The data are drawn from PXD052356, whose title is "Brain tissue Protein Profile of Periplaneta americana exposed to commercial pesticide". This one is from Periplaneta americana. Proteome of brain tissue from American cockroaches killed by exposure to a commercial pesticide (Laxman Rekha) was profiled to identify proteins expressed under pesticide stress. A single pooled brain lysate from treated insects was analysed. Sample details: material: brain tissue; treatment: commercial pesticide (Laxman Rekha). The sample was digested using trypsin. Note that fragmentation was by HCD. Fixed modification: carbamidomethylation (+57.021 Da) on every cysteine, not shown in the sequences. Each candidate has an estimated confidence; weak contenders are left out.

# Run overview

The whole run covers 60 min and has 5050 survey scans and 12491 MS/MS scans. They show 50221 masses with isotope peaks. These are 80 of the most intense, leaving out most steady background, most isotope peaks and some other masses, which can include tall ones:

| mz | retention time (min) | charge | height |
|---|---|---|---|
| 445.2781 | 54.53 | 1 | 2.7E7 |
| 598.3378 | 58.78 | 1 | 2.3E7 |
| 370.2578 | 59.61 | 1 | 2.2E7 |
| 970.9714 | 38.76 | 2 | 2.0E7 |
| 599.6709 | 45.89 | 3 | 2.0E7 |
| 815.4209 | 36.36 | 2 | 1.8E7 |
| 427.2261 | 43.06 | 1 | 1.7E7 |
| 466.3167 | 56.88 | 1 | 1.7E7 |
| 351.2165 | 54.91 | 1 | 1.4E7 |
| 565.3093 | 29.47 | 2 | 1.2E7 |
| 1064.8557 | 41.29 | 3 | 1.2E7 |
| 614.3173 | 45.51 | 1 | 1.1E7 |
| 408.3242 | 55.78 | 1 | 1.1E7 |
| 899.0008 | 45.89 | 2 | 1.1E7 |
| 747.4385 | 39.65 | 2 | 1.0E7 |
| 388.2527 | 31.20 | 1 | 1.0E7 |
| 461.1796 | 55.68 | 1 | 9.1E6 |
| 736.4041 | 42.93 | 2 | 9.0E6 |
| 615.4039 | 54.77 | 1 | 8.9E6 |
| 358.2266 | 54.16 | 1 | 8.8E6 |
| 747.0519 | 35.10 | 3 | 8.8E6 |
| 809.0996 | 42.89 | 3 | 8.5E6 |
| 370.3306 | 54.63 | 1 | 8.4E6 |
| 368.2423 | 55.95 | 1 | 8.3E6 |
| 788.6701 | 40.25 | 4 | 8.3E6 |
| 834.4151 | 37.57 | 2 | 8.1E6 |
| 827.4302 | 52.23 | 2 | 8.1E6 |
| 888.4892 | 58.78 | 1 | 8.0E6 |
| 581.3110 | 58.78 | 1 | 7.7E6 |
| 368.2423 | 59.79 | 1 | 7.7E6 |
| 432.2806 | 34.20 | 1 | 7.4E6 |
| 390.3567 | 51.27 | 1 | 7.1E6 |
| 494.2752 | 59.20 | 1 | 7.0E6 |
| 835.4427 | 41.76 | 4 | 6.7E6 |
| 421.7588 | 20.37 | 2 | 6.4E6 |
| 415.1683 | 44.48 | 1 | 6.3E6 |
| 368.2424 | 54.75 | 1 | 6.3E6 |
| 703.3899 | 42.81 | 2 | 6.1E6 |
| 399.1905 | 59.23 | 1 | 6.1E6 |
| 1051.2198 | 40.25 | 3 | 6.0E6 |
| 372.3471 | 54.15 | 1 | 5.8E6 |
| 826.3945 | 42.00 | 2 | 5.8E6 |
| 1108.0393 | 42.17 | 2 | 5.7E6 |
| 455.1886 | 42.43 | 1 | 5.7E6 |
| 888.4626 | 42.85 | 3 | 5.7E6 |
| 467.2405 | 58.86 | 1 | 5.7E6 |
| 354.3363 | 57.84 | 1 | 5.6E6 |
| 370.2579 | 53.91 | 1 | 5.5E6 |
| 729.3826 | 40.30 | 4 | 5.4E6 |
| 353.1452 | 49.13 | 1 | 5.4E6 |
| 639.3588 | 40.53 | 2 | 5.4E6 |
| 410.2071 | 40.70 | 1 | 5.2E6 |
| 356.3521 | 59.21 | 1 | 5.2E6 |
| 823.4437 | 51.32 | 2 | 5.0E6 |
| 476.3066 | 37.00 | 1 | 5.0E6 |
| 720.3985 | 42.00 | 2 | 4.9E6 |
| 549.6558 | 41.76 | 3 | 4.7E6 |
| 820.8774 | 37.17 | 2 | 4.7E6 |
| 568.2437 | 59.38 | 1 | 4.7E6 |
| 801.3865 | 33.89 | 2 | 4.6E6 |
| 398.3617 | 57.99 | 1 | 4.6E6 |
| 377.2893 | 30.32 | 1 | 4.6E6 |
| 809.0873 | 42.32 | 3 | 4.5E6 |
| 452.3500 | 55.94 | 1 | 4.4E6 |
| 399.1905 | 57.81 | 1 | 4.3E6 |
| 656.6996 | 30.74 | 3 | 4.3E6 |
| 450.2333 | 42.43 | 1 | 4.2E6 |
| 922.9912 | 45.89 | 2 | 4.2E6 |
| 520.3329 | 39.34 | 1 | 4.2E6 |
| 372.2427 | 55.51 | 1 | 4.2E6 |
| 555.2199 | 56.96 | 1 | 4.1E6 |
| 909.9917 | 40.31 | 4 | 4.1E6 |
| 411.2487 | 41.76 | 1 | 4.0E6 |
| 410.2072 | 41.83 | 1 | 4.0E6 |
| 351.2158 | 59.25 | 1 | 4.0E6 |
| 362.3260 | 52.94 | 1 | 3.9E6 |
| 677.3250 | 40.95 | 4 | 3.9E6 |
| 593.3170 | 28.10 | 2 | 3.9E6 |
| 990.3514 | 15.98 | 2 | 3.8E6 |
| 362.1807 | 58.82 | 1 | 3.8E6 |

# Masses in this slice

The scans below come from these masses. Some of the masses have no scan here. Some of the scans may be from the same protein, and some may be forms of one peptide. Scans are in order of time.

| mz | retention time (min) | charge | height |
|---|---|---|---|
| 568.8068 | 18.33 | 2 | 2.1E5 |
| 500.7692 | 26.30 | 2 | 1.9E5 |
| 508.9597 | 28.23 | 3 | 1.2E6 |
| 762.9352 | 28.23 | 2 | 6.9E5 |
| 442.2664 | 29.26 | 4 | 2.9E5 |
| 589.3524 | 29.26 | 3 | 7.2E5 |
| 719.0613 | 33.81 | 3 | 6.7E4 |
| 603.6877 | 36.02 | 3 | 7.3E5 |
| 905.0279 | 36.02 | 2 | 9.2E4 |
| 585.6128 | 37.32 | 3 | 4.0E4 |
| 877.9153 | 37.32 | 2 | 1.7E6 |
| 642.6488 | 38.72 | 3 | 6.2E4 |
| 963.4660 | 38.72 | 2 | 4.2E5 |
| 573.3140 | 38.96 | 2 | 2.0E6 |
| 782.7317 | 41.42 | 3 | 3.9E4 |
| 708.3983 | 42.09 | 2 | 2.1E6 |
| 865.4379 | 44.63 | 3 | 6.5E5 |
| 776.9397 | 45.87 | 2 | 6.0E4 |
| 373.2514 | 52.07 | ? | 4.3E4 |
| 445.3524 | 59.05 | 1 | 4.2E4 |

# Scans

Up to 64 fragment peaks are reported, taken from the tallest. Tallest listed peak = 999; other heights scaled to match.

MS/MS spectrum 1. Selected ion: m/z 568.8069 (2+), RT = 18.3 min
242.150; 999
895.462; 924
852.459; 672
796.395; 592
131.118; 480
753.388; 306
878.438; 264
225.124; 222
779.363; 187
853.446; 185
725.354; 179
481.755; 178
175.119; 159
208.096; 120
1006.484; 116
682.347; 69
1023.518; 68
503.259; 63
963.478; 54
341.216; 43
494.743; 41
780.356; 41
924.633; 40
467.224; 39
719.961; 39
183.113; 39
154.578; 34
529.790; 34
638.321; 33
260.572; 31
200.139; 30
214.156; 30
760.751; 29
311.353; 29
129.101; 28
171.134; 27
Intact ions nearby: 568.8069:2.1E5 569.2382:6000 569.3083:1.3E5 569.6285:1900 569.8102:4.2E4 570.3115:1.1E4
First choice: IQVASK[+43.0058]YER, probability 90%
From: Troponin T (TNT, Q9XZ71)
Fragment matches:
242.150; 999 <b2>
895.462; 924 <y7>
852.459; 672 <unassigned>
796.395; 592 <y6>
131.118; 480 <unassigned>
753.388; 306 <unassigned>
878.438; 264 <y7-17>
225.124; 222 <b2-17>
779.363; 187 <y6-17>
853.446; 185 <unassigned>
725.354; 179 <y5>
481.755; 178 <b8^2+>
175.119; 159 <y1>
208.096; 120 <unassigned>
1006.484; 116 <y8-17>
682.347; 69 <unassigned>
1023.518; 68 <y8>
503.259; 63 <y8-18^2+>
963.478; 54 <unassigned>
341.216; 43 <b3>
494.743; 41 <unassigned>
780.356; 41 <unassigned>
924.633; 40 <unassigned>
467.224; 39 <y3>
719.961; 39 <unassigned>
183.113; 39 <unassigned>
154.578; 34 <unassigned>
529.790; 34 <unassigned>
638.321; 33 <y4>
260.572; 31 <unassigned>
200.139; 30 <unassigned>
214.156; 30 <a2>
760.751; 29 <unassigned>
311.353; 29 <unassigned>
129.101; 28 <unassigned>
171.134; 27 <unassigned>

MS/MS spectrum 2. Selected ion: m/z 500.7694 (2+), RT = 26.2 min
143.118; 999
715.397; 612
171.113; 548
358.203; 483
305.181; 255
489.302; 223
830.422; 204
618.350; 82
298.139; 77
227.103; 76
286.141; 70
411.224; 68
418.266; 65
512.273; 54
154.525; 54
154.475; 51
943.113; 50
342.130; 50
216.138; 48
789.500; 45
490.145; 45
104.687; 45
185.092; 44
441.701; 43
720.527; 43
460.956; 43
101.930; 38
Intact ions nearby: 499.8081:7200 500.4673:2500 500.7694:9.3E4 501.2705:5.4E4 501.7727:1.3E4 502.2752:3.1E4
First choice: GLDPEALTGK, probability 99%
From: Troponin T (TNT, Q9XZ71)
Fragment matches:
143.118; 999 <a2>
715.397; 612 <y7>
171.113; 548 <b2>
358.203; 483 <y7^2+>
305.181; 255 <y3>
489.302; 223 <y5>
830.422; 204 <y8>
618.350; 82 <y6>
298.139; 77 <PEA internal>
227.103; 76 <PE internal>
286.141; 70 <b3>
411.224; 68 <PEAL internal>
418.266; 65 <y4>
512.273; 54 <PEALT internal>
154.525; 54 <unassigned>
154.475; 51 <unassigned>
943.113; 50 <unassigned>
342.130; 50 <DPE internal>
216.138; 48 <unassigned>
789.500; 45 <unassigned>
490.145; 45 <unassigned>
104.687; 45 <unassigned>
185.092; 44 <unassigned>
441.701; 43 <unassigned>
720.527; 43 <unassigned>
460.956; 43 <unassigned>
101.930; 38 <unassigned>

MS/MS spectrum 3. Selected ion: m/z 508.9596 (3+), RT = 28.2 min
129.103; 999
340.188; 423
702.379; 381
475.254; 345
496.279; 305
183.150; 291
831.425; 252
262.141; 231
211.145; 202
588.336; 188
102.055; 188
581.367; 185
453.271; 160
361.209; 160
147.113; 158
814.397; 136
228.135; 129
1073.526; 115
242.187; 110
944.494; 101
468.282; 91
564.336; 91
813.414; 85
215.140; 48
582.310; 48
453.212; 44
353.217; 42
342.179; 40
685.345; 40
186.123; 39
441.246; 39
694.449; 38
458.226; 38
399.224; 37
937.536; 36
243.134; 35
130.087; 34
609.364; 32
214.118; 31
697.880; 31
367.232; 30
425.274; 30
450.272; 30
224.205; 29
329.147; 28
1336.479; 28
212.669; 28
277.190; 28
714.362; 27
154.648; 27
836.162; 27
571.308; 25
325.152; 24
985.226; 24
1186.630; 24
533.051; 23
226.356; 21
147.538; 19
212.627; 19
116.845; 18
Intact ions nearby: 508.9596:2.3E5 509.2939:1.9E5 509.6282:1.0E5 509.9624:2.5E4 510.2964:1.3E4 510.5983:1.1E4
First choice: IKPLEIENLNVDK, probability 95%; or IKPELIENLNVDK, probability 5%
From: Troponin T (TNT, Q9XZ71)
Fragment matches for the first candidate:
129.103; 999 <y1-18>
340.188; 423 <PLE internal>
702.379; 381 <y6>
475.254; 345 <y4>
496.279; 305 <unassigned>
183.150; 291 <PL-28 internal>
831.425; 252 <y7>
262.141; 231 <y2>
211.145; 202 <PL internal>
588.336; 188 <y5>
102.055; 188 <immonium E>
581.367; 185 <b5>
453.271; 160 <PLEI internal>
361.209; 160 <y3>
147.113; 158 <y1>
814.397; 136 <y7-17>
228.135; 129 <NL internal>
1073.526; 115 <unassigned>
242.187; 110 <b2>
944.494; 101 <y8>
468.282; 91 <KPLE internal>
564.336; 91 <b5-17>
813.414; 85 <y7-18>
215.140; 48 <LE-28 internal>
582.310; 48 <unassigned>
453.212; 44 <unassigned>
353.217; 42 <unassigned>
342.179; 40 <NLN internal>
685.345; 40 <y6-17>
186.123; 39 <NV-28 internal>
441.246; 39 <NLNV internal>
694.449; 38 <b6>
458.226; 38 <y4-17>
399.224; 37 <unassigned>
937.536; 36 <b8>
243.134; 35 <LE internal>
130.087; 34 <y1-17>
609.364; 32 <unassigned>
214.118; 31 <NV internal>
697.880; 31 <y12-17^2+>
367.232; 30 <unassigned>
425.274; 30 <unassigned>
450.272; 30 <unassigned>
224.205; 29 <unassigned>
329.147; 28 <NVD internal>
1336.479; 28 <unassigned>
212.669; 28 <unassigned>
277.190; 28 <unassigned>
714.362; 27 <unassigned>
154.648; 27 <unassigned>
836.162; 27 <unassigned>
571.308; 25 <y5-17>
325.152; 24 <unassigned>
985.226; 24 <unassigned>
1186.630; 24 <y10>
533.051; 23 <unassigned>
226.356; 21 <unassigned>
147.538; 19 <unassigned>
212.627; 19 <unassigned>
116.845; 18 <unassigned>

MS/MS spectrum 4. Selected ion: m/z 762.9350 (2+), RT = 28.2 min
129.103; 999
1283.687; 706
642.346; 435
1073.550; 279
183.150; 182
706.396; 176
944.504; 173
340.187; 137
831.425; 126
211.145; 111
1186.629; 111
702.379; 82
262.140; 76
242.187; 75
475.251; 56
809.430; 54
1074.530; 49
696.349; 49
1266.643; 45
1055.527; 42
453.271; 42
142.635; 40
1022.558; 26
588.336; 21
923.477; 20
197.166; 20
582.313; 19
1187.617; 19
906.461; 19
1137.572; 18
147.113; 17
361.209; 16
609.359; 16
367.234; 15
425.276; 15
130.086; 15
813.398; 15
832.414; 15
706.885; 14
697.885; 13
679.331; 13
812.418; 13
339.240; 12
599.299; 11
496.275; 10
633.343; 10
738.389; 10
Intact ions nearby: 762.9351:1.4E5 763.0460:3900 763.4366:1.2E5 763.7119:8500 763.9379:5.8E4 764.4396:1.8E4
The same neutral mass as scan 3, at another charge and at about the same time. The peaks in common include scan 3's y2, y3, y4, y5, y6, y7, y8 and y10.
First choice: IKPLEIENLNVDK, probability 99%
From: Troponin T (TNT, Q9XZ71)
Fragment matches:
129.103; 999 <y1-18>
1283.687; 706 <y11>
642.346; 435 <y11^2+>
1073.550; 279 <y9>
183.150; 182 <PL-28 internal>
706.396; 176 <y12^2+>
944.504; 173 <y8>
340.187; 137 <PLE internal>
831.425; 126 <y7>
211.145; 111 <PL internal>
1186.629; 111 <y10>
702.379; 82 <y6>
262.140; 76 <y2>
242.187; 75 <b2>
475.251; 56 <y4>
809.430; 54 <unassigned>
1074.530; 49 <unassigned>
696.349; 49 <unassigned>
1266.643; 45 <unassigned>
1055.527; 42 <unassigned>
453.271; 42 <PLEI internal>
142.635; 40 <unassigned>
1022.558; 26 <unassigned>
588.336; 21 <y5>
923.477; 20 <unassigned>
197.166; 20 <unassigned>
582.313; 19 <PLEIE internal>
1187.617; 19 <unassigned>
906.461; 19 <unassigned>
1137.572; 18 <unassigned>
147.113; 17 <y1>
361.209; 16 <y3>
609.359; 16 <unassigned>
367.234; 15 <unassigned>
425.276; 15 <unassigned>
130.086; 15 <y1-17>
813.398; 15 <unassigned>
832.414; 15 <unassigned>
706.885; 14 <unassigned>
697.885; 13 <y12-17^2+>
679.331; 13 <unassigned>
812.418; 13 <unassigned>
339.240; 12 <b3>
599.299; 11 <unassigned>
496.275; 10 <unassigned>
633.343; 10 <y11-18^2+>
738.389; 10 <unassigned>

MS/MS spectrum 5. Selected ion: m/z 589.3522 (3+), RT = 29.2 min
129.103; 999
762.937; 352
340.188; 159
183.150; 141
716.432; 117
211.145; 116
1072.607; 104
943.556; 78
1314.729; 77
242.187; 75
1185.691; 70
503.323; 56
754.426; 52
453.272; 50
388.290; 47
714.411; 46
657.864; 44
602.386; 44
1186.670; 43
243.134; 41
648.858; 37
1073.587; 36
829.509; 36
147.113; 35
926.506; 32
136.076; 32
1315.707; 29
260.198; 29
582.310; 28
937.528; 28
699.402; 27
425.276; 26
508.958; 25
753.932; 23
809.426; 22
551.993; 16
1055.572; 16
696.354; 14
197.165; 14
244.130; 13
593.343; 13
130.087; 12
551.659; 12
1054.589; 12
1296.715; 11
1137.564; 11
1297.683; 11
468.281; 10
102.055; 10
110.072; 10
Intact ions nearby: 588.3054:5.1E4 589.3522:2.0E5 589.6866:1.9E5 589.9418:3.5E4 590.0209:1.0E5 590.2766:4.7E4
Relative to scan 3, this peptide measures about 241.18 Da heavier. The peaks in common include that scan's b2, b8 and y1. Moved by the same mass: that scan's y2 to 503.323 (y4 here), y3 to 602.386 (y5 here), y4 to 716.432 (y6 here), y5 to 829.509 (y7 here), y6 to 943.556 (y8 here).
First choice: IKPLEIENLNVDKLK, probability 99%
From: Troponin T (TNT, Q9XZ71)
Fragment matches:
129.103; 999 <y1-18>
762.937; 352 <y13^2+>
340.188; 159 <PLE internal>
183.150; 141 <PL-28 internal>
716.432; 117 <y6>
211.145; 116 <PL internal>
1072.607; 104 <y9>
943.556; 78 <y8>
1314.729; 77 <y11>
242.187; 75 <b2>
1185.691; 70 <y10>
503.323; 56 <y4>
754.426; 52 <y13-17^2+>
453.272; 50 <PLEI internal>
388.290; 47 <y3>
714.411; 46 <y12^2+>
657.864; 44 <y11^2+>
602.386; 44 <y5>
1186.670; 43 <unassigned>
243.134; 41 <LE internal>
648.858; 37 <y11-18^2+>
1073.587; 36 <unassigned>
829.509; 36 <y7>
147.113; 35 <y1>
926.506; 32 <unassigned>
136.076; 32 <unassigned>
1315.707; 29 <unassigned>
260.198; 29 <y2>
582.310; 28 <PLEIE internal>
937.528; 28 <b8>
699.402; 27 <y6-17>
425.276; 26 <unassigned>
508.958; 25 <y13^3+>
753.932; 23 <b13^2+>
809.426; 22 <unassigned>
551.993; 16 <y14^3+ iso1>
1055.572; 16 <y9-17>
696.354; 14 <PLEIEN internal>
197.165; 14 <unassigned>
244.130; 13 <DK internal>
593.343; 13 <y10^2+>
130.087; 12 <y1-17>
551.659; 12 <y14^3+>
1054.589; 12 <y9-18>
1296.715; 11 <y11-18>
1137.564; 11 <unassigned>
1297.683; 11 <y11-17>
468.281; 10 <KPLE internal>
102.055; 10 <immonium E>
110.072; 10 <unassigned>

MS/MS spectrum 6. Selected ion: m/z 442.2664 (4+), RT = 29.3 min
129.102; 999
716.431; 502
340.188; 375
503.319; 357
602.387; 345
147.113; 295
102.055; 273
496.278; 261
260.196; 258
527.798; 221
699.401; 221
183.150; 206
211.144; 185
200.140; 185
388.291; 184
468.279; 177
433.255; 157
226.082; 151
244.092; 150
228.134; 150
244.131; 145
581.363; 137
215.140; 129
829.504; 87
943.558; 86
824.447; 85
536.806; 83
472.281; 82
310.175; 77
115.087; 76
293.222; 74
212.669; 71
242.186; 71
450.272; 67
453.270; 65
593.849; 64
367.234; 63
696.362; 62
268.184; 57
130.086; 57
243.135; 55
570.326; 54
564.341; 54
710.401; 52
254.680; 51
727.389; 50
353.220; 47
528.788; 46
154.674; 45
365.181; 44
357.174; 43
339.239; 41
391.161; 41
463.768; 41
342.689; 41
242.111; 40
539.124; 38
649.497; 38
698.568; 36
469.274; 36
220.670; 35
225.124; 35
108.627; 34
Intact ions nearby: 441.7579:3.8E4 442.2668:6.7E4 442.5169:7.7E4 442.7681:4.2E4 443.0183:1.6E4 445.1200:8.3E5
Same neutral mass as scan 5, at another charge and at about the same time. The peaks in common include scan 5's y1, y2, y3, y4, y5, y6, y7 and y8.
First choice: IKPLEIENLNVDKLK, probability 99%
From: Troponin T (TNT, Q9XZ71)
Fragment matches:
129.102; 999 <y1-18>
716.431; 502 <y6>
340.188; 375 <PLE internal>
503.319; 357 <y4>
602.387; 345 <y5>
147.113; 295 <y1>
102.055; 273 <immonium E>
496.278; 261 <unassigned>
260.196; 258 <y2>
527.798; 221 <y9-18^2+>
699.401; 221 <y6-17>
183.150; 206 <unassigned>
211.144; 185 <unassigned>
200.140; 185 <unassigned>
388.291; 184 <y3>
468.279; 177 <KPLE internal>
433.255; 157 <unassigned>
226.082; 151 <unassigned>
244.092; 150 <unassigned>
228.134; 150 <unassigned>
244.131; 145 <unassigned>
581.363; 137 <b5>
215.140; 129 <unassigned>
829.504; 87 <y7>
943.558; 86 <y8>
824.447; 85 <unassigned>
536.806; 83 <y9^2+>
472.281; 82 <y8^2+>
310.175; 77 <unassigned>
115.087; 76 <unassigned>
293.222; 74 <unassigned>
212.669; 71 <unassigned>
242.186; 71 <b2>
450.272; 67 <unassigned>
453.270; 65 <PLEI internal>
593.849; 64 <unassigned>
367.234; 63 <unassigned>
696.362; 62 <PLEIEN internal>
268.184; 57 <unassigned>
130.086; 57 <y1-17>
243.135; 55 <unassigned>
570.326; 54 <unassigned>
564.341; 54 <b5-17>
710.401; 52 <unassigned>
254.680; 51 <unassigned>
727.389; 50 <unassigned>
353.220; 47 <unassigned>
528.788; 46 <unassigned>
154.674; 45 <unassigned>
365.181; 44 <unassigned>
357.174; 43 <IEN internal>
339.239; 41 <b3>
391.161; 41 <unassigned>
463.768; 41 <y8-17^2+>
342.689; 41 <unassigned>
242.111; 40 <unassigned>
539.124; 38 <unassigned>
649.497; 38 <unassigned>
698.568; 36 <unassigned>
469.274; 36 <b8^2+>
220.670; 35 <unassigned>
225.124; 35 <unassigned>
108.627; 34 <unassigned>

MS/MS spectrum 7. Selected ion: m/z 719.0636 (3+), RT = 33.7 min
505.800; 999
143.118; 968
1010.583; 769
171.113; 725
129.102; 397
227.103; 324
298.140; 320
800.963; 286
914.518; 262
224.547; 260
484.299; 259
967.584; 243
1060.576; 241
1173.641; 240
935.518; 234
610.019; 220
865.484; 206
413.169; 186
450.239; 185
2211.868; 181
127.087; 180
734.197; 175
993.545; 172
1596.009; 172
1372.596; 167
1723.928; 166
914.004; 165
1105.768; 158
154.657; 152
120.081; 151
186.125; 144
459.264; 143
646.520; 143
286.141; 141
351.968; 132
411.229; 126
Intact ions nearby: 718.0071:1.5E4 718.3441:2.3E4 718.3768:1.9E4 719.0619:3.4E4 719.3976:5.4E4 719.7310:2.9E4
First choice: unassigned

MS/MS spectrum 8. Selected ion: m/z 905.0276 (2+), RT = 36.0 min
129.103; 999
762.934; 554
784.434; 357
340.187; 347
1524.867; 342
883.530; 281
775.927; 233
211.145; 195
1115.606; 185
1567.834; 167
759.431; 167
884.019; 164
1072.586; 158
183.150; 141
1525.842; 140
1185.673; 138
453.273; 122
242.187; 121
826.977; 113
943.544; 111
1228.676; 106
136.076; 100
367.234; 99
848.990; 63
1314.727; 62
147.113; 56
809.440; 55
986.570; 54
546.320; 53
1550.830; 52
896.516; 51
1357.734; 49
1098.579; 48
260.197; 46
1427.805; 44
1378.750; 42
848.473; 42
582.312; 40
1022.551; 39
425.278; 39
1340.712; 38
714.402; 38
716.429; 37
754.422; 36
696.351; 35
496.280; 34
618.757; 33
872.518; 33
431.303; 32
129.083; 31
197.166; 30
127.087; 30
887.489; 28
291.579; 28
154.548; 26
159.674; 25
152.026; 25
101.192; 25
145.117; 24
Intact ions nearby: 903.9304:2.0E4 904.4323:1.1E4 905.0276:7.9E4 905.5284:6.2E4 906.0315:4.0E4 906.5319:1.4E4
Relative to scan 6, this peptide measures about 43.00 Da heavier. Recurring here: that scan's b2, y1 and y2. Shifted by that mass: that scan's y3 to 431.303, y4 to 546.320, y6 to 759.431, y7 to 872.518, y8 to 986.570.
First choice: IKPLEIENLNVDK[+43.0058]LK, probability 90%
From: Troponin T (TNT, Q9XZ71)
Fragment matches:
129.103; 999 <y1-18>
762.934; 554 <unassigned>
784.434; 357 <y13^2+>
340.187; 347 <PLE internal>
1524.867; 342 <unassigned>
883.530; 281 <unassigned>
775.927; 233 <y13-17^2+>
211.145; 195 <unassigned>
1115.606; 185 <y9>
1567.834; 167 <unassigned>
759.431; 167 <y6>
884.019; 164 <unassigned>
1072.586; 158 <unassigned>
183.150; 141 <unassigned>
1525.842; 140 <unassigned>
1185.673; 138 <unassigned>
453.273; 122 <PLEI internal>
242.187; 121 <b2>
826.977; 113 <unassigned>
943.544; 111 <unassigned>
1228.676; 106 <y10>
136.076; 100 <unassigned>
367.234; 99 <unassigned>
848.990; 63 <unassigned>
1314.727; 62 <unassigned>
147.113; 56 <y1>
809.440; 55 <unassigned>
986.570; 54 <y8>
546.320; 53 <y4>
1550.830; 52 <y13-17>
896.516; 51 <prec-17^2+>
1357.734; 49 <y11>
1098.579; 48 <y9-17>
260.197; 46 <y2>
1427.805; 44 <unassigned>
1378.750; 42 <b12>
848.473; 42 <y14^2+>
582.312; 40 <PLEIE internal>
1022.551; 39 <unassigned>
425.278; 39 <unassigned>
1340.712; 38 <y11-17>
714.402; 38 <unassigned>
716.429; 37 <unassigned>
754.422; 36 <unassigned>
696.351; 35 <PLEIEN internal>
496.280; 34 <unassigned>
618.757; 33 <unassigned>
872.518; 33 <y7>
431.303; 32 <y3>
129.083; 31 <unassigned>
197.166; 30 <unassigned>
127.087; 30 <unassigned>
887.489; 28 <unassigned>
291.579; 28 <unassigned>
154.548; 26 <unassigned>
159.674; 25 <unassigned>
152.026; 25 <unassigned>
101.192; 25 <unassigned>
145.117; 24 <unassigned>

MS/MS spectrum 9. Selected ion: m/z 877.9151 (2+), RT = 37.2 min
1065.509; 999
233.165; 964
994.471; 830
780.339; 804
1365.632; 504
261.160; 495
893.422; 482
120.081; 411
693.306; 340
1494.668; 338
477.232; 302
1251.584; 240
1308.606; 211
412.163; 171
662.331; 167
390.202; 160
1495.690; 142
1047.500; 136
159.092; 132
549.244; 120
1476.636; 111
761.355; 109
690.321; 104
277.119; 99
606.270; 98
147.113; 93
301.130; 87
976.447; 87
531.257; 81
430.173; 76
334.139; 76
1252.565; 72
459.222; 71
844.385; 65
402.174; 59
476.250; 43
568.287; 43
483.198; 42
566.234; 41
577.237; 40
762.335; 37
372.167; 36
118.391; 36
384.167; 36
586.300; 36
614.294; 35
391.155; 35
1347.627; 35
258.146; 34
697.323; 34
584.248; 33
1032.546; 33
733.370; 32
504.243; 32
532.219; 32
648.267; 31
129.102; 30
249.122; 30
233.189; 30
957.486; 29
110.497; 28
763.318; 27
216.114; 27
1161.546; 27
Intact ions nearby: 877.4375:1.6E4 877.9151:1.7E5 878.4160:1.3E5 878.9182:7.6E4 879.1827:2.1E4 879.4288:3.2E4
First choice: LFEGGWATLSSESNEK, probability 99%
From: Troponin T (TNT, Q9XZ71)
Fragment matches:
1065.509; 999 <y10>
233.165; 964 <a2>
994.471; 830 <y9>
780.339; 804 <y7>
1365.632; 504 <b13>
261.160; 495 <b2>
893.422; 482 <y8>
120.081; 411 <immonium F>
693.306; 340 <y6>
1494.668; 338 <y14>
477.232; 302 <y4>
1251.584; 240 <y11>
1308.606; 211 <y12>
412.163; 171 <unassigned>
662.331; 167 <a6>
390.202; 160 <b3>
1495.690; 142 <unassigned>
1047.500; 136 <y10-18>
159.092; 132 <immonium W>
549.244; 120 <unassigned>
1476.636; 111 <unassigned>
761.355; 109 <b7>
690.321; 104 <b6>
277.119; 99 <FE internal>
606.270; 98 <y5>
147.113; 93 <y1>
301.130; 87 <GGW internal>
976.447; 87 <y9-18>
531.257; 81 <unassigned>
430.173; 76 <EGGW internal>
334.139; 76 <FEG internal>
1252.565; 72 <unassigned>
459.222; 71 <y4-18>
844.385; 65 <unassigned>
402.174; 59 <unassigned>
476.250; 43 <a5>
568.287; 43 <unassigned>
483.198; 42 <unassigned>
566.234; 41 <unassigned>
577.237; 40 <unassigned>
762.335; 37 <y7-18>
372.167; 36 <GGWA internal>
118.391; 36 <unassigned>
384.167; 36 <unassigned>
586.300; 36 <unassigned>
614.294; 35 <unassigned>
391.155; 35 <unassigned>
1347.627; 35 <b13-18>
258.146; 34 <y2-18>
697.323; 34 <unassigned>
584.248; 33 <unassigned>
1032.546; 33 <unassigned>
733.370; 32 <a7>
504.243; 32 <b5>
532.219; 32 <unassigned>
648.267; 31 <unassigned>
129.102; 30 <y1-18>
249.122; 30 <FE-28 internal>
233.189; 30 <unassigned>
957.486; 29 <b9-18>
110.497; 28 <unassigned>
763.318; 27 <y7-17>
216.114; 27 <unassigned>
1161.546; 27 <unassigned>

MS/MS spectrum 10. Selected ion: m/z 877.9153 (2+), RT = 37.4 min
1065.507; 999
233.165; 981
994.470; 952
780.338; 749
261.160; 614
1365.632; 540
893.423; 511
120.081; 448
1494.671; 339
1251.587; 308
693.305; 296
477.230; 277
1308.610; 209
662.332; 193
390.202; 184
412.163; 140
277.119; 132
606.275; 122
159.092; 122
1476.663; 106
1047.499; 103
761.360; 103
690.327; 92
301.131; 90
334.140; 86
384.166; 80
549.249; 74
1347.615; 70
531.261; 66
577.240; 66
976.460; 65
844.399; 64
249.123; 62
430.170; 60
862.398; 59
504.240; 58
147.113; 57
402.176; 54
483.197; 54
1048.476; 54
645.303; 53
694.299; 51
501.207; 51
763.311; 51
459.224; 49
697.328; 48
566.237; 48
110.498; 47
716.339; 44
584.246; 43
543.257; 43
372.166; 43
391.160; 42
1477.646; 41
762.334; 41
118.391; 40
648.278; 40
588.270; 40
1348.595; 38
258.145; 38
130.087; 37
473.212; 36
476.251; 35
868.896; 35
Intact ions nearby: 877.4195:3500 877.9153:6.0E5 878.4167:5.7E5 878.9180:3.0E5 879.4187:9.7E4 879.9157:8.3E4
Same precursor as scan 9 and at about the same time. The peaks in common include that scan's y6, y7, y8, y9, y10, y11, y12 and y14.
First choice: LFEGGWATLSSESNEK, probability 99%
From: Troponin T (TNT, Q9XZ71)
Fragment matches:
1065.507; 999 <y10>
233.165; 981 <a2>
994.470; 952 <y9>
780.338; 749 <y7>
261.160; 614 <b2>
1365.632; 540 <b13>
893.423; 511 <y8>
120.081; 448 <immonium F>
1494.671; 339 <y14>
1251.587; 308 <y11>
693.305; 296 <y6>
477.230; 277 <y4>
1308.610; 209 <y12>
662.332; 193 <a6>
390.202; 184 <b3>
412.163; 140 <unassigned>
277.119; 132 <FE internal>
606.275; 122 <y5>
159.092; 122 <immonium W>
1476.663; 106 <y14-18>
1047.499; 103 <y10-18>
761.360; 103 <b7>
690.327; 92 <b6>
301.131; 90 <GGW internal>
334.140; 86 <FEG internal>
384.166; 80 <unassigned>
549.249; 74 <unassigned>
1347.615; 70 <b13-18>
531.261; 66 <unassigned>
577.240; 66 <unassigned>
976.460; 65 <y9-18>
844.399; 64 <b8-18>
249.123; 62 <FE-28 internal>
430.170; 60 <EGGW internal>
862.398; 59 <unassigned>
504.240; 58 <unassigned>
147.113; 57 <y1>
402.176; 54 <unassigned>
483.197; 54 <unassigned>
1048.476; 54 <y10-17>
645.303; 53 <unassigned>
694.299; 51 <unassigned>
501.207; 51 <unassigned>
763.311; 51 <y7-17>
459.224; 49 <y4-18>
697.328; 48 <unassigned>
566.237; 48 <unassigned>
110.498; 47 <unassigned>
716.339; 44 <unassigned>
584.246; 43 <unassigned>
543.257; 43 <unassigned>
372.166; 43 <GGWA internal>
391.160; 42 <FEGG internal>
1477.646; 41 <y14-17>
762.334; 41 <y7-18>
118.391; 40 <unassigned>
648.278; 40 <unassigned>
588.270; 40 <unassigned>
1348.595; 38 <y13-17>
258.145; 38 <y2-18>
130.087; 37 <y1-17>
473.212; 36 <unassigned>
476.251; 35 <unassigned>
868.896; 35 <unassigned>

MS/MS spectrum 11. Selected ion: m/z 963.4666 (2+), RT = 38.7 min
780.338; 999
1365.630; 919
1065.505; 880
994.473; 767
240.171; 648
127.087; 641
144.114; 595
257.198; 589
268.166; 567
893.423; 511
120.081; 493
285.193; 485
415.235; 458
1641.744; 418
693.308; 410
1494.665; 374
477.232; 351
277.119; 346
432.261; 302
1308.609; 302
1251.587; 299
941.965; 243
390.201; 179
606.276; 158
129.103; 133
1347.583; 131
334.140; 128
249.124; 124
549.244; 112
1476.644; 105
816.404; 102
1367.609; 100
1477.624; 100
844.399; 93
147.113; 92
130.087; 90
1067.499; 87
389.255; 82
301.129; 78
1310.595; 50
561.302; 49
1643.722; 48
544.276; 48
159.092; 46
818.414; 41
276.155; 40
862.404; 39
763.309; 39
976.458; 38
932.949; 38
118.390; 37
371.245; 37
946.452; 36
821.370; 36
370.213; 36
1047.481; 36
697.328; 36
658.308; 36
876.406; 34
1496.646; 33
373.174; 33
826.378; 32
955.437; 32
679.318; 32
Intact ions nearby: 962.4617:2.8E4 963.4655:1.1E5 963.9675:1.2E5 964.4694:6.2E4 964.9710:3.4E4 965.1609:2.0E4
Compared with scan 10, this peptide measures about 171.10 Da heavier. Shared peaks include that scan's y6, y7, y8, y9, y10, y11, y12 and y14. Shifted by that mass: that scan's b2 to 432.261 (b3 here), b3 to 561.302 (b4 here).
First choice: K[+43.0058]LFEGGWATLSSESNEK, probability 90%
From: Troponin T (TNT, Q9XZ71)
Fragment matches:
780.338; 999 <y7>
1365.630; 919 <y13>
1065.505; 880 <y10>
994.473; 767 <y9>
240.171; 648 <unassigned>
127.087; 641 <unassigned>
144.114; 595 <a1>
257.198; 589 <a2>
268.166; 567 <b2-17>
893.423; 511 <y8>
120.081; 493 <immonium F>
285.193; 485 <b2>
415.235; 458 <b3-17>
1641.744; 418 <y15>
693.308; 410 <y6>
1494.665; 374 <y14>
477.232; 351 <y4>
277.119; 346 <FE internal>
432.261; 302 <b3>
1308.609; 302 <y12>
1251.587; 299 <y11>
941.965; 243 <unassigned>
390.201; 179 <y3>
606.276; 158 <y5>
129.103; 133 <y1-18>
1347.583; 131 <unassigned>
334.140; 128 <FEG internal>
249.124; 124 <FE-28 internal>
549.244; 112 <unassigned>
1476.644; 105 <unassigned>
816.404; 102 <unassigned>
1367.609; 100 <unassigned>
1477.624; 100 <unassigned>
844.399; 93 <b7-17>
147.113; 92 <y1>
130.087; 90 <y1-17>
1067.499; 87 <unassigned>
389.255; 82 <unassigned>
301.129; 78 <GGW internal>
1310.595; 50 <unassigned>
561.302; 49 <b4>
1643.722; 48 <unassigned>
544.276; 48 <b4-17>
159.092; 46 <immonium W>
818.414; 41 <unassigned>
276.155; 40 <y2>
862.404; 39 <unassigned>
763.309; 39 <y7-17>
976.458; 38 <y9-18>
932.949; 38 <unassigned>
118.390; 37 <unassigned>
371.245; 37 <unassigned>
946.452; 36 <unassigned>
821.370; 36 <y15^2+>
370.213; 36 <unassigned>
1047.481; 36 <unassigned>
697.328; 36 <unassigned>
658.308; 36 <unassigned>
876.406; 34 <unassigned>
1496.646; 33 <unassigned>
373.174; 33 <y3-17>
826.378; 32 <unassigned>
955.437; 32 <unassigned>
679.318; 32 <unassigned>

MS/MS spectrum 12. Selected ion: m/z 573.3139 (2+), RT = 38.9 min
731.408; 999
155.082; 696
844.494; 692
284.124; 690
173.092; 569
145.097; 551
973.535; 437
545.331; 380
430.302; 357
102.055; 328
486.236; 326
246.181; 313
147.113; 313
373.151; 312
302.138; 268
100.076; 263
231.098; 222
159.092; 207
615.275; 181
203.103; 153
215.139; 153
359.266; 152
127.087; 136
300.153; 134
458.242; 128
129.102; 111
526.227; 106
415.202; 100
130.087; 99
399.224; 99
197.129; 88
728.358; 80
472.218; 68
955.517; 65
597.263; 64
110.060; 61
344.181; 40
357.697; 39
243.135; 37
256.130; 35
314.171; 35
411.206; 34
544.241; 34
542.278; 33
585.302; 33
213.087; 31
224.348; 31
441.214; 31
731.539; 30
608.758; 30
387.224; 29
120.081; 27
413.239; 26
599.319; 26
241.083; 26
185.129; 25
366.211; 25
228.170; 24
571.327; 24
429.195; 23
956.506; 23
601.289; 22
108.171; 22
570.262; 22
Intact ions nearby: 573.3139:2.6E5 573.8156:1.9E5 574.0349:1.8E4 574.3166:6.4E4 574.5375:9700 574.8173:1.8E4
First choice: ATELWDAIVK, probability 99%
From: Troponin T (TNT, Q9XZ71)
Fragment matches:
731.408; 999 <y6>
155.082; 696 <b2-18>
844.494; 692 <y7>
284.124; 690 <b3-18>
173.092; 569 <b2>
145.097; 551 <a2>
973.535; 437 <y8>
545.331; 380 <y5>
430.302; 357 <y4>
102.055; 328 <immonium E>
486.236; 326 <LWDA internal>
246.181; 313 <y2>
147.113; 313 <y1>
373.151; 312 <WDA internal>
302.138; 268 <b3>
100.076; 263 <unassigned>
231.098; 222 <TE internal>
159.092; 207 <immonium W>
615.275; 181 <unassigned>
203.103; 153 <TE-28 internal>
215.139; 153 <EL-28 internal>
359.266; 152 <y3>
127.087; 136 <unassigned>
300.153; 134 <unassigned>
458.242; 128 <unassigned>
129.102; 111 <y1-18>
526.227; 106 <unassigned>
415.202; 100 <unassigned>
130.087; 99 <y1-17>
399.224; 99 <DAIV internal>
197.129; 88 <unassigned>
728.358; 80 <unassigned>
472.218; 68 <unassigned>
955.517; 65 <y8-18>
597.263; 64 <unassigned>
110.060; 61 <unassigned>
344.181; 40 <TEL internal>
357.697; 39 <y6-17^2+>
243.135; 37 <EL internal>
256.130; 35 <unassigned>
314.171; 35 <unassigned>
411.206; 34 <unassigned>
544.241; 34 <ELWD internal>
542.278; 33 <unassigned>
585.302; 33 <unassigned>
213.087; 31 <TE-18 internal>
224.348; 31 <unassigned>
441.214; 31 <unassigned>
731.539; 30 <unassigned>
608.758; 30 <unassigned>
387.224; 29 <unassigned>
120.081; 27 <unassigned>
413.239; 26 <unassigned>
599.319; 26 <unassigned>
241.083; 26 <unassigned>
185.129; 25 <AI internal>
366.211; 25 <y6^2+>
228.170; 24 <y2-18>
571.327; 24 <unassigned>
429.195; 23 <unassigned>
956.506; 23 <y8-17>
601.289; 22 <unassigned>
108.171; 22 <unassigned>
570.262; 22 <unassigned>

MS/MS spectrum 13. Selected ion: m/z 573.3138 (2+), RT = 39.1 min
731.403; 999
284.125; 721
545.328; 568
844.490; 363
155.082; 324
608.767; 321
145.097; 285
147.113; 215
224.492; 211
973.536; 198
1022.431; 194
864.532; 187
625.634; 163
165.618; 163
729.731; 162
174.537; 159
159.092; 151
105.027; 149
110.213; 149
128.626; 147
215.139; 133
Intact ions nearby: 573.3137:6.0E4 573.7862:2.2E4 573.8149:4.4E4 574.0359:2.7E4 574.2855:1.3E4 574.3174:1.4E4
The same precursor as scan 12 and at about the same time. The peaks in common include that scan's y1, y5, y6, y7 and y8.
First choice: ATELWDAIVK, probability 99%
From: Troponin T (TNT, Q9XZ71)
Fragment matches:
731.403; 999 <y6>
284.125; 721 <b3-18>
545.328; 568 <y5>
844.490; 363 <y7>
155.082; 324 <b2-18>
608.767; 321 <unassigned>
145.097; 285 <a2>
147.113; 215 <y1>
224.492; 211 <unassigned>
973.536; 198 <y8>
1022.431; 194 <unassigned>
864.532; 187 <unassigned>
625.634; 163 <unassigned>
165.618; 163 <unassigned>
729.731; 162 <unassigned>
174.537; 159 <unassigned>
159.092; 151 <immonium W>
105.027; 149 <unassigned>
110.213; 149 <unassigned>
128.626; 147 <unassigned>
215.139; 133 <unassigned>

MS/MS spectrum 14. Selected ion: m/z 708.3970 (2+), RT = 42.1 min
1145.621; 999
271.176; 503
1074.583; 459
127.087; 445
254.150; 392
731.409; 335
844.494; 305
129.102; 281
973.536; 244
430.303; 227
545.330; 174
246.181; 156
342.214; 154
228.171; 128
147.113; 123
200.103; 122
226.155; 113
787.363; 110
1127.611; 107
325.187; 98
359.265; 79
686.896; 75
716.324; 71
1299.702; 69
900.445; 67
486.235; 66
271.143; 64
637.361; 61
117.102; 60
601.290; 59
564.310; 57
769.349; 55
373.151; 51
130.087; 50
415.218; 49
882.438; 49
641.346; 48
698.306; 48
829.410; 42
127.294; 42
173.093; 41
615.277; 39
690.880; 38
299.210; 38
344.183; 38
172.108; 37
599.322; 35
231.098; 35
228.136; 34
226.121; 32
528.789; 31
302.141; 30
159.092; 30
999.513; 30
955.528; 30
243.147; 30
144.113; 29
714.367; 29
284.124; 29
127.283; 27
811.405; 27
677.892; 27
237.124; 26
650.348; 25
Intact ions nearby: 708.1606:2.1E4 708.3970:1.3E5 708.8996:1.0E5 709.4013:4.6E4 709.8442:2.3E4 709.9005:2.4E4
Relative to scan 12, the neutral mass is about 270.17 Da heavier. Recurring here: scan 12's y1, y2, y3, y4, y5, y6, y7 and y8.
First choice: VK[+43.0058]ATELWDAIVK, probability 90%
From: Troponin T (TNT, Q9XZ71)
Fragment matches:
1145.621; 999 <y10>
271.176; 503 <b2>
1074.583; 459 <y9>
127.087; 445 <unassigned>
254.150; 392 <b2-17>
731.409; 335 <y6>
844.494; 305 <y7>
129.102; 281 <y1-18>
973.536; 244 <y8>
430.303; 227 <y4>
545.330; 174 <y5>
246.181; 156 <y2>
342.214; 154 <b3>
228.171; 128 <y2-18>
147.113; 123 <y1>
200.103; 122 <unassigned>
226.155; 113 <unassigned>
787.363; 110 <unassigned>
1127.611; 107 <y10-18>
325.187; 98 <b3-17>
359.265; 79 <y3>
686.896; 75 <unassigned>
716.324; 71 <unassigned>
1299.702; 69 <y11-17>
900.445; 67 <unassigned>
486.235; 66 <LWDA internal>
271.143; 64 <unassigned>
637.361; 61 <unassigned>
117.102; 60 <unassigned>
601.290; 59 <unassigned>
564.310; 57 <y10-18^2+>
769.349; 55 <unassigned>
373.151; 51 <WDA internal>
130.087; 50 <y1-17>
415.218; 49 <ATEL internal>
882.438; 49 <unassigned>
641.346; 48 <unassigned>
698.306; 48 <unassigned>
829.410; 42 <unassigned>
127.294; 42 <unassigned>
173.093; 41 <AT internal>
615.277; 39 <unassigned>
690.880; 38 <unassigned>
299.210; 38 <unassigned>
344.183; 38 <TEL internal>
172.108; 37 <unassigned>
599.322; 35 <unassigned>
231.098; 35 <TE internal>
228.136; 34 <unassigned>
226.121; 32 <unassigned>
528.789; 31 <y9-18^2+>
302.141; 30 <unassigned>
159.092; 30 <immonium W>
999.513; 30 <unassigned>
955.528; 30 <y8-18>
243.147; 30 <K[+43.0058]A internal>
144.113; 29 <unassigned>
714.367; 29 <unassigned>
284.124; 29 <unassigned>
127.283; 27 <unassigned>
811.405; 27 <unassigned>
677.892; 27 <unassigned>
237.124; 26 <unassigned>
650.348; 25 <y11-17^2+>

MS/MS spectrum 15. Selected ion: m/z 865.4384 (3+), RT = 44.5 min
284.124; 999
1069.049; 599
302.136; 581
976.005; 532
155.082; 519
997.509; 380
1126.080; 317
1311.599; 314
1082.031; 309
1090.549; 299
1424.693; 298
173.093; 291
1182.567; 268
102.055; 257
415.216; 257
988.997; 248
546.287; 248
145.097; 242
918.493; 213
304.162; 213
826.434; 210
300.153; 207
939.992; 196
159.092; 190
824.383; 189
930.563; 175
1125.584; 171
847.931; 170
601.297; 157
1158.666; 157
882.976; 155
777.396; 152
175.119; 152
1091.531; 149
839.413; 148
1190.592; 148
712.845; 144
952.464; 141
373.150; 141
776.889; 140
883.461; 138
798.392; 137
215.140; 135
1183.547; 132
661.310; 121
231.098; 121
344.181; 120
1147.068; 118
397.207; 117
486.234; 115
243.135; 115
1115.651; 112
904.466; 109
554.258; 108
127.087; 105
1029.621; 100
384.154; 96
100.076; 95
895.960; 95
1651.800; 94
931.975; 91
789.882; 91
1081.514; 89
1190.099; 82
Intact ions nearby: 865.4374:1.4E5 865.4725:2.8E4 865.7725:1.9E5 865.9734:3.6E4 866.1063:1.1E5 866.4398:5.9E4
Compared with scan 12, this peptide measures about 1448.68 Da heavier. Recurring here: scan 12's b2 and b3. Moved by the same mass, divided by the ion's charge: scan 12's y6^2+ to 1090.549 (y17^2+ here).
First choice: ATELWDAIVK[+43.0058]LETEKYDLEER, probability 85%; or another sequence or form, probability 15%
From: Troponin T (TNT, Q9XZ71)
Fragment matches:
284.124; 999 <b3-18>
1069.049; 599 <unassigned>
302.136; 581 <b3>
976.005; 532 <unassigned>
155.082; 519 <b2-18>
997.509; 380 <y16^2+>
1126.080; 317 <unassigned>
1311.599; 314 <y10>
1082.031; 309 <y17-17^2+>
1090.549; 299 <y17^2+>
1424.693; 298 <y11>
173.093; 291 <b2>
1182.567; 268 <y9>
102.055; 257 <immonium E>
415.216; 257 <b4>
988.997; 248 <y16-17^2+>
546.287; 248 <y4>
145.097; 242 <a2>
918.493; 213 <unassigned>
304.162; 213 <y2>
826.434; 210 <unassigned>
300.153; 207 <DAI internal>
939.992; 196 <y15^2+>
159.092; 190 <immonium W>
824.383; 189 <y6>
930.563; 175 <unassigned>
1125.584; 171 <unassigned>
847.931; 170 <y13^2+>
601.297; 157 <b5>
1158.666; 157 <unassigned>
882.976; 155 <unassigned>
777.396; 152 <unassigned>
175.119; 152 <y1>
1091.531; 149 <unassigned>
839.413; 148 <y13-17^2+>
1190.592; 148 <unassigned>
712.845; 144 <y11^2+>
952.464; 141 <y7>
373.150; 141 <WDA internal>
776.889; 140 <unassigned>
883.461; 138 <unassigned>
798.392; 137 <y12^2+>
215.140; 135 <EL-28 internal>
1183.547; 132 <unassigned>
661.310; 121 <y5>
231.098; 121 <TE internal>
344.181; 120 <TEL internal>
1147.068; 118 <y18^2+>
397.207; 117 <b4-18>
486.234; 115 <LWDA internal>
243.135; 115 <EL internal>
1115.651; 112 <unassigned>
904.466; 109 <y14^2+>
554.258; 108 <unassigned>
127.087; 105 <unassigned>
1029.621; 100 <unassigned>
384.154; 96 <unassigned>
100.076; 95 <unassigned>
895.960; 95 <y14-17^2+>
1651.800; 94 <unassigned>
931.975; 91 <unassigned>
789.882; 91 <y12-17^2+>
1081.514; 89 <y8>
1190.099; 82 <unassigned>

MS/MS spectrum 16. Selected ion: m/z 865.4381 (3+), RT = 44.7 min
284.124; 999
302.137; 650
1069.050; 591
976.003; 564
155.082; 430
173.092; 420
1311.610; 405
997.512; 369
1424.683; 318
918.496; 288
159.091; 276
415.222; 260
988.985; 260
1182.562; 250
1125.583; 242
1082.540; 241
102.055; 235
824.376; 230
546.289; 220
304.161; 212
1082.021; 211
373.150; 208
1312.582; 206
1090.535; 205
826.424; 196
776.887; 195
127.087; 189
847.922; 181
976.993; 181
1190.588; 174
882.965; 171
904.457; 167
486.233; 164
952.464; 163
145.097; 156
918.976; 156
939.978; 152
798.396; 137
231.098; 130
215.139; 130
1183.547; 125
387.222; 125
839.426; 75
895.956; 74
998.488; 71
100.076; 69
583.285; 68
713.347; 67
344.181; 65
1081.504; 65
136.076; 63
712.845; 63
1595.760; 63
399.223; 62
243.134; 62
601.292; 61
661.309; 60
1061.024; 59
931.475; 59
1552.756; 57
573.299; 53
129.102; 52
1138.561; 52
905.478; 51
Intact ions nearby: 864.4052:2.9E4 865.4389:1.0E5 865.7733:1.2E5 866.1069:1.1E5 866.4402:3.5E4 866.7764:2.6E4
Same precursor as scan 15 and at about the same time. The peaks in common include that scan's y10, y11, y11^2+, y12^2+, y13^2+, y15^2+, y16^2+ and y17^2+.
First choice: ATELWDAIVK[+43.0058]LETEKYDLEER, probability 85%; or another sequence or form, probability 15%
From: Troponin T (TNT, Q9XZ71)
Fragment matches:
284.124; 999 <b3-18>
302.137; 650 <b3>
1069.050; 591 <unassigned>
976.003; 564 <unassigned>
155.082; 430 <b2-18>
173.092; 420 <b2>
1311.610; 405 <y10>
997.512; 369 <y16^2+>
1424.683; 318 <y11>
918.496; 288 <unassigned>
159.091; 276 <immonium W>
415.222; 260 <b4>
988.985; 260 <y16-17^2+>
1182.562; 250 <y9>
1125.583; 242 <unassigned>
1082.540; 241 <unassigned>
102.055; 235 <immonium E>
824.376; 230 <y6>
546.289; 220 <y4>
304.161; 212 <y2>
1082.021; 211 <y17-17^2+>
373.150; 208 <WDA internal>
1312.582; 206 <unassigned>
1090.535; 205 <y17^2+>
826.424; 196 <unassigned>
776.887; 195 <unassigned>
127.087; 189 <unassigned>
847.922; 181 <y13^2+>
976.993; 181 <unassigned>
1190.588; 174 <unassigned>
882.965; 171 <unassigned>
904.457; 167 <unassigned>
486.233; 164 <LWDA internal>
952.464; 163 <y7>
145.097; 156 <a2>
918.976; 156 <unassigned>
939.978; 152 <y15^2+>
798.396; 137 <y12^2+>
231.098; 130 <TE internal>
215.139; 130 <EL-28 internal>
1183.547; 125 <unassigned>
387.222; 125 <a4>
839.426; 75 <y13-17^2+>
895.956; 74 <y14-17^2+>
998.488; 71 <unassigned>
100.076; 69 <unassigned>
583.285; 68 <b5-18>
713.347; 67 <y11^2+ iso1>
344.181; 65 <TEL internal>
1081.504; 65 <y8>
136.076; 63 <immonium Y>
712.845; 63 <y11^2+>
1595.760; 63 <y12>
399.223; 62 <DAIV internal>
243.134; 62 <EL internal>
601.292; 61 <b5>
661.309; 60 <y5>
1061.024; 59 <unassigned>
931.475; 59 <y15-17^2+>
1552.756; 57 <unassigned>
573.299; 53 <a5>
129.102; 52 <unassigned>
1138.561; 52 <y18-17^2+>
905.478; 51 <unassigned>

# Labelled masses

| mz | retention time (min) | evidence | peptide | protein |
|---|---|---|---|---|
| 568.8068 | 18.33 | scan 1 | IQVASK[+43.0058]YER | TNT |
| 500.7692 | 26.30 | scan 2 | GLDPEALTGK | TNT |
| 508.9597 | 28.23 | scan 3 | IKPLEIENLNVDK | TNT |
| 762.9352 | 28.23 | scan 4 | IKPLEIENLNVDK | TNT |
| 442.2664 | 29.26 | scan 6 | IKPLEIENLNVDKLK | TNT |
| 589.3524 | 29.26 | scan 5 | IKPLEIENLNVDKLK | TNT |
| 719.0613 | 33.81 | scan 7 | unlabelled | - |
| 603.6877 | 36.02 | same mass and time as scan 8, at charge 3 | IKPLEIENLNVDK[+43.0058]LK | TNT |
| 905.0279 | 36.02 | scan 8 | IKPLEIENLNVDK[+43.0058]LK | TNT |
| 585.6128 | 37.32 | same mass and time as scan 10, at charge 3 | LFEGGWATLSSESNEK | TNT |
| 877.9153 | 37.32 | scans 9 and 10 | LFEGGWATLSSESNEK | TNT |
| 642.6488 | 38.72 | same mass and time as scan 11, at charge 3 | K[+43.0058]LFEGGWATLSSESNEK | TNT |
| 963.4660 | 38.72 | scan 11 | K[+43.0058]LFEGGWATLSSESNEK | TNT |
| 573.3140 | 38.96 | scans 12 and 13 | ATELWDAIVK | TNT |
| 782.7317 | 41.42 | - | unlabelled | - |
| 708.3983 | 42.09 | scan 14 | VK[+43.0058]ATELWDAIVK | TNT |
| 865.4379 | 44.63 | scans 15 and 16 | ATELWDAIVK[+43.0058]LETEKYDLEER | TNT |
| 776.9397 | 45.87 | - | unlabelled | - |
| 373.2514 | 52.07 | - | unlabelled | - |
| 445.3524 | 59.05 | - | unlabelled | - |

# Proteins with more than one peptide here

- Scans 1, 2, 3, 4, 5, 6, 8, 9, 10, 11, 12, 13, 14, 15 and 16: 9 peptides of Troponin T (TNT, Q9XZ71). These scans cover residues 181-218, 245-254, 259-267 and 279-295 of its 384 residues.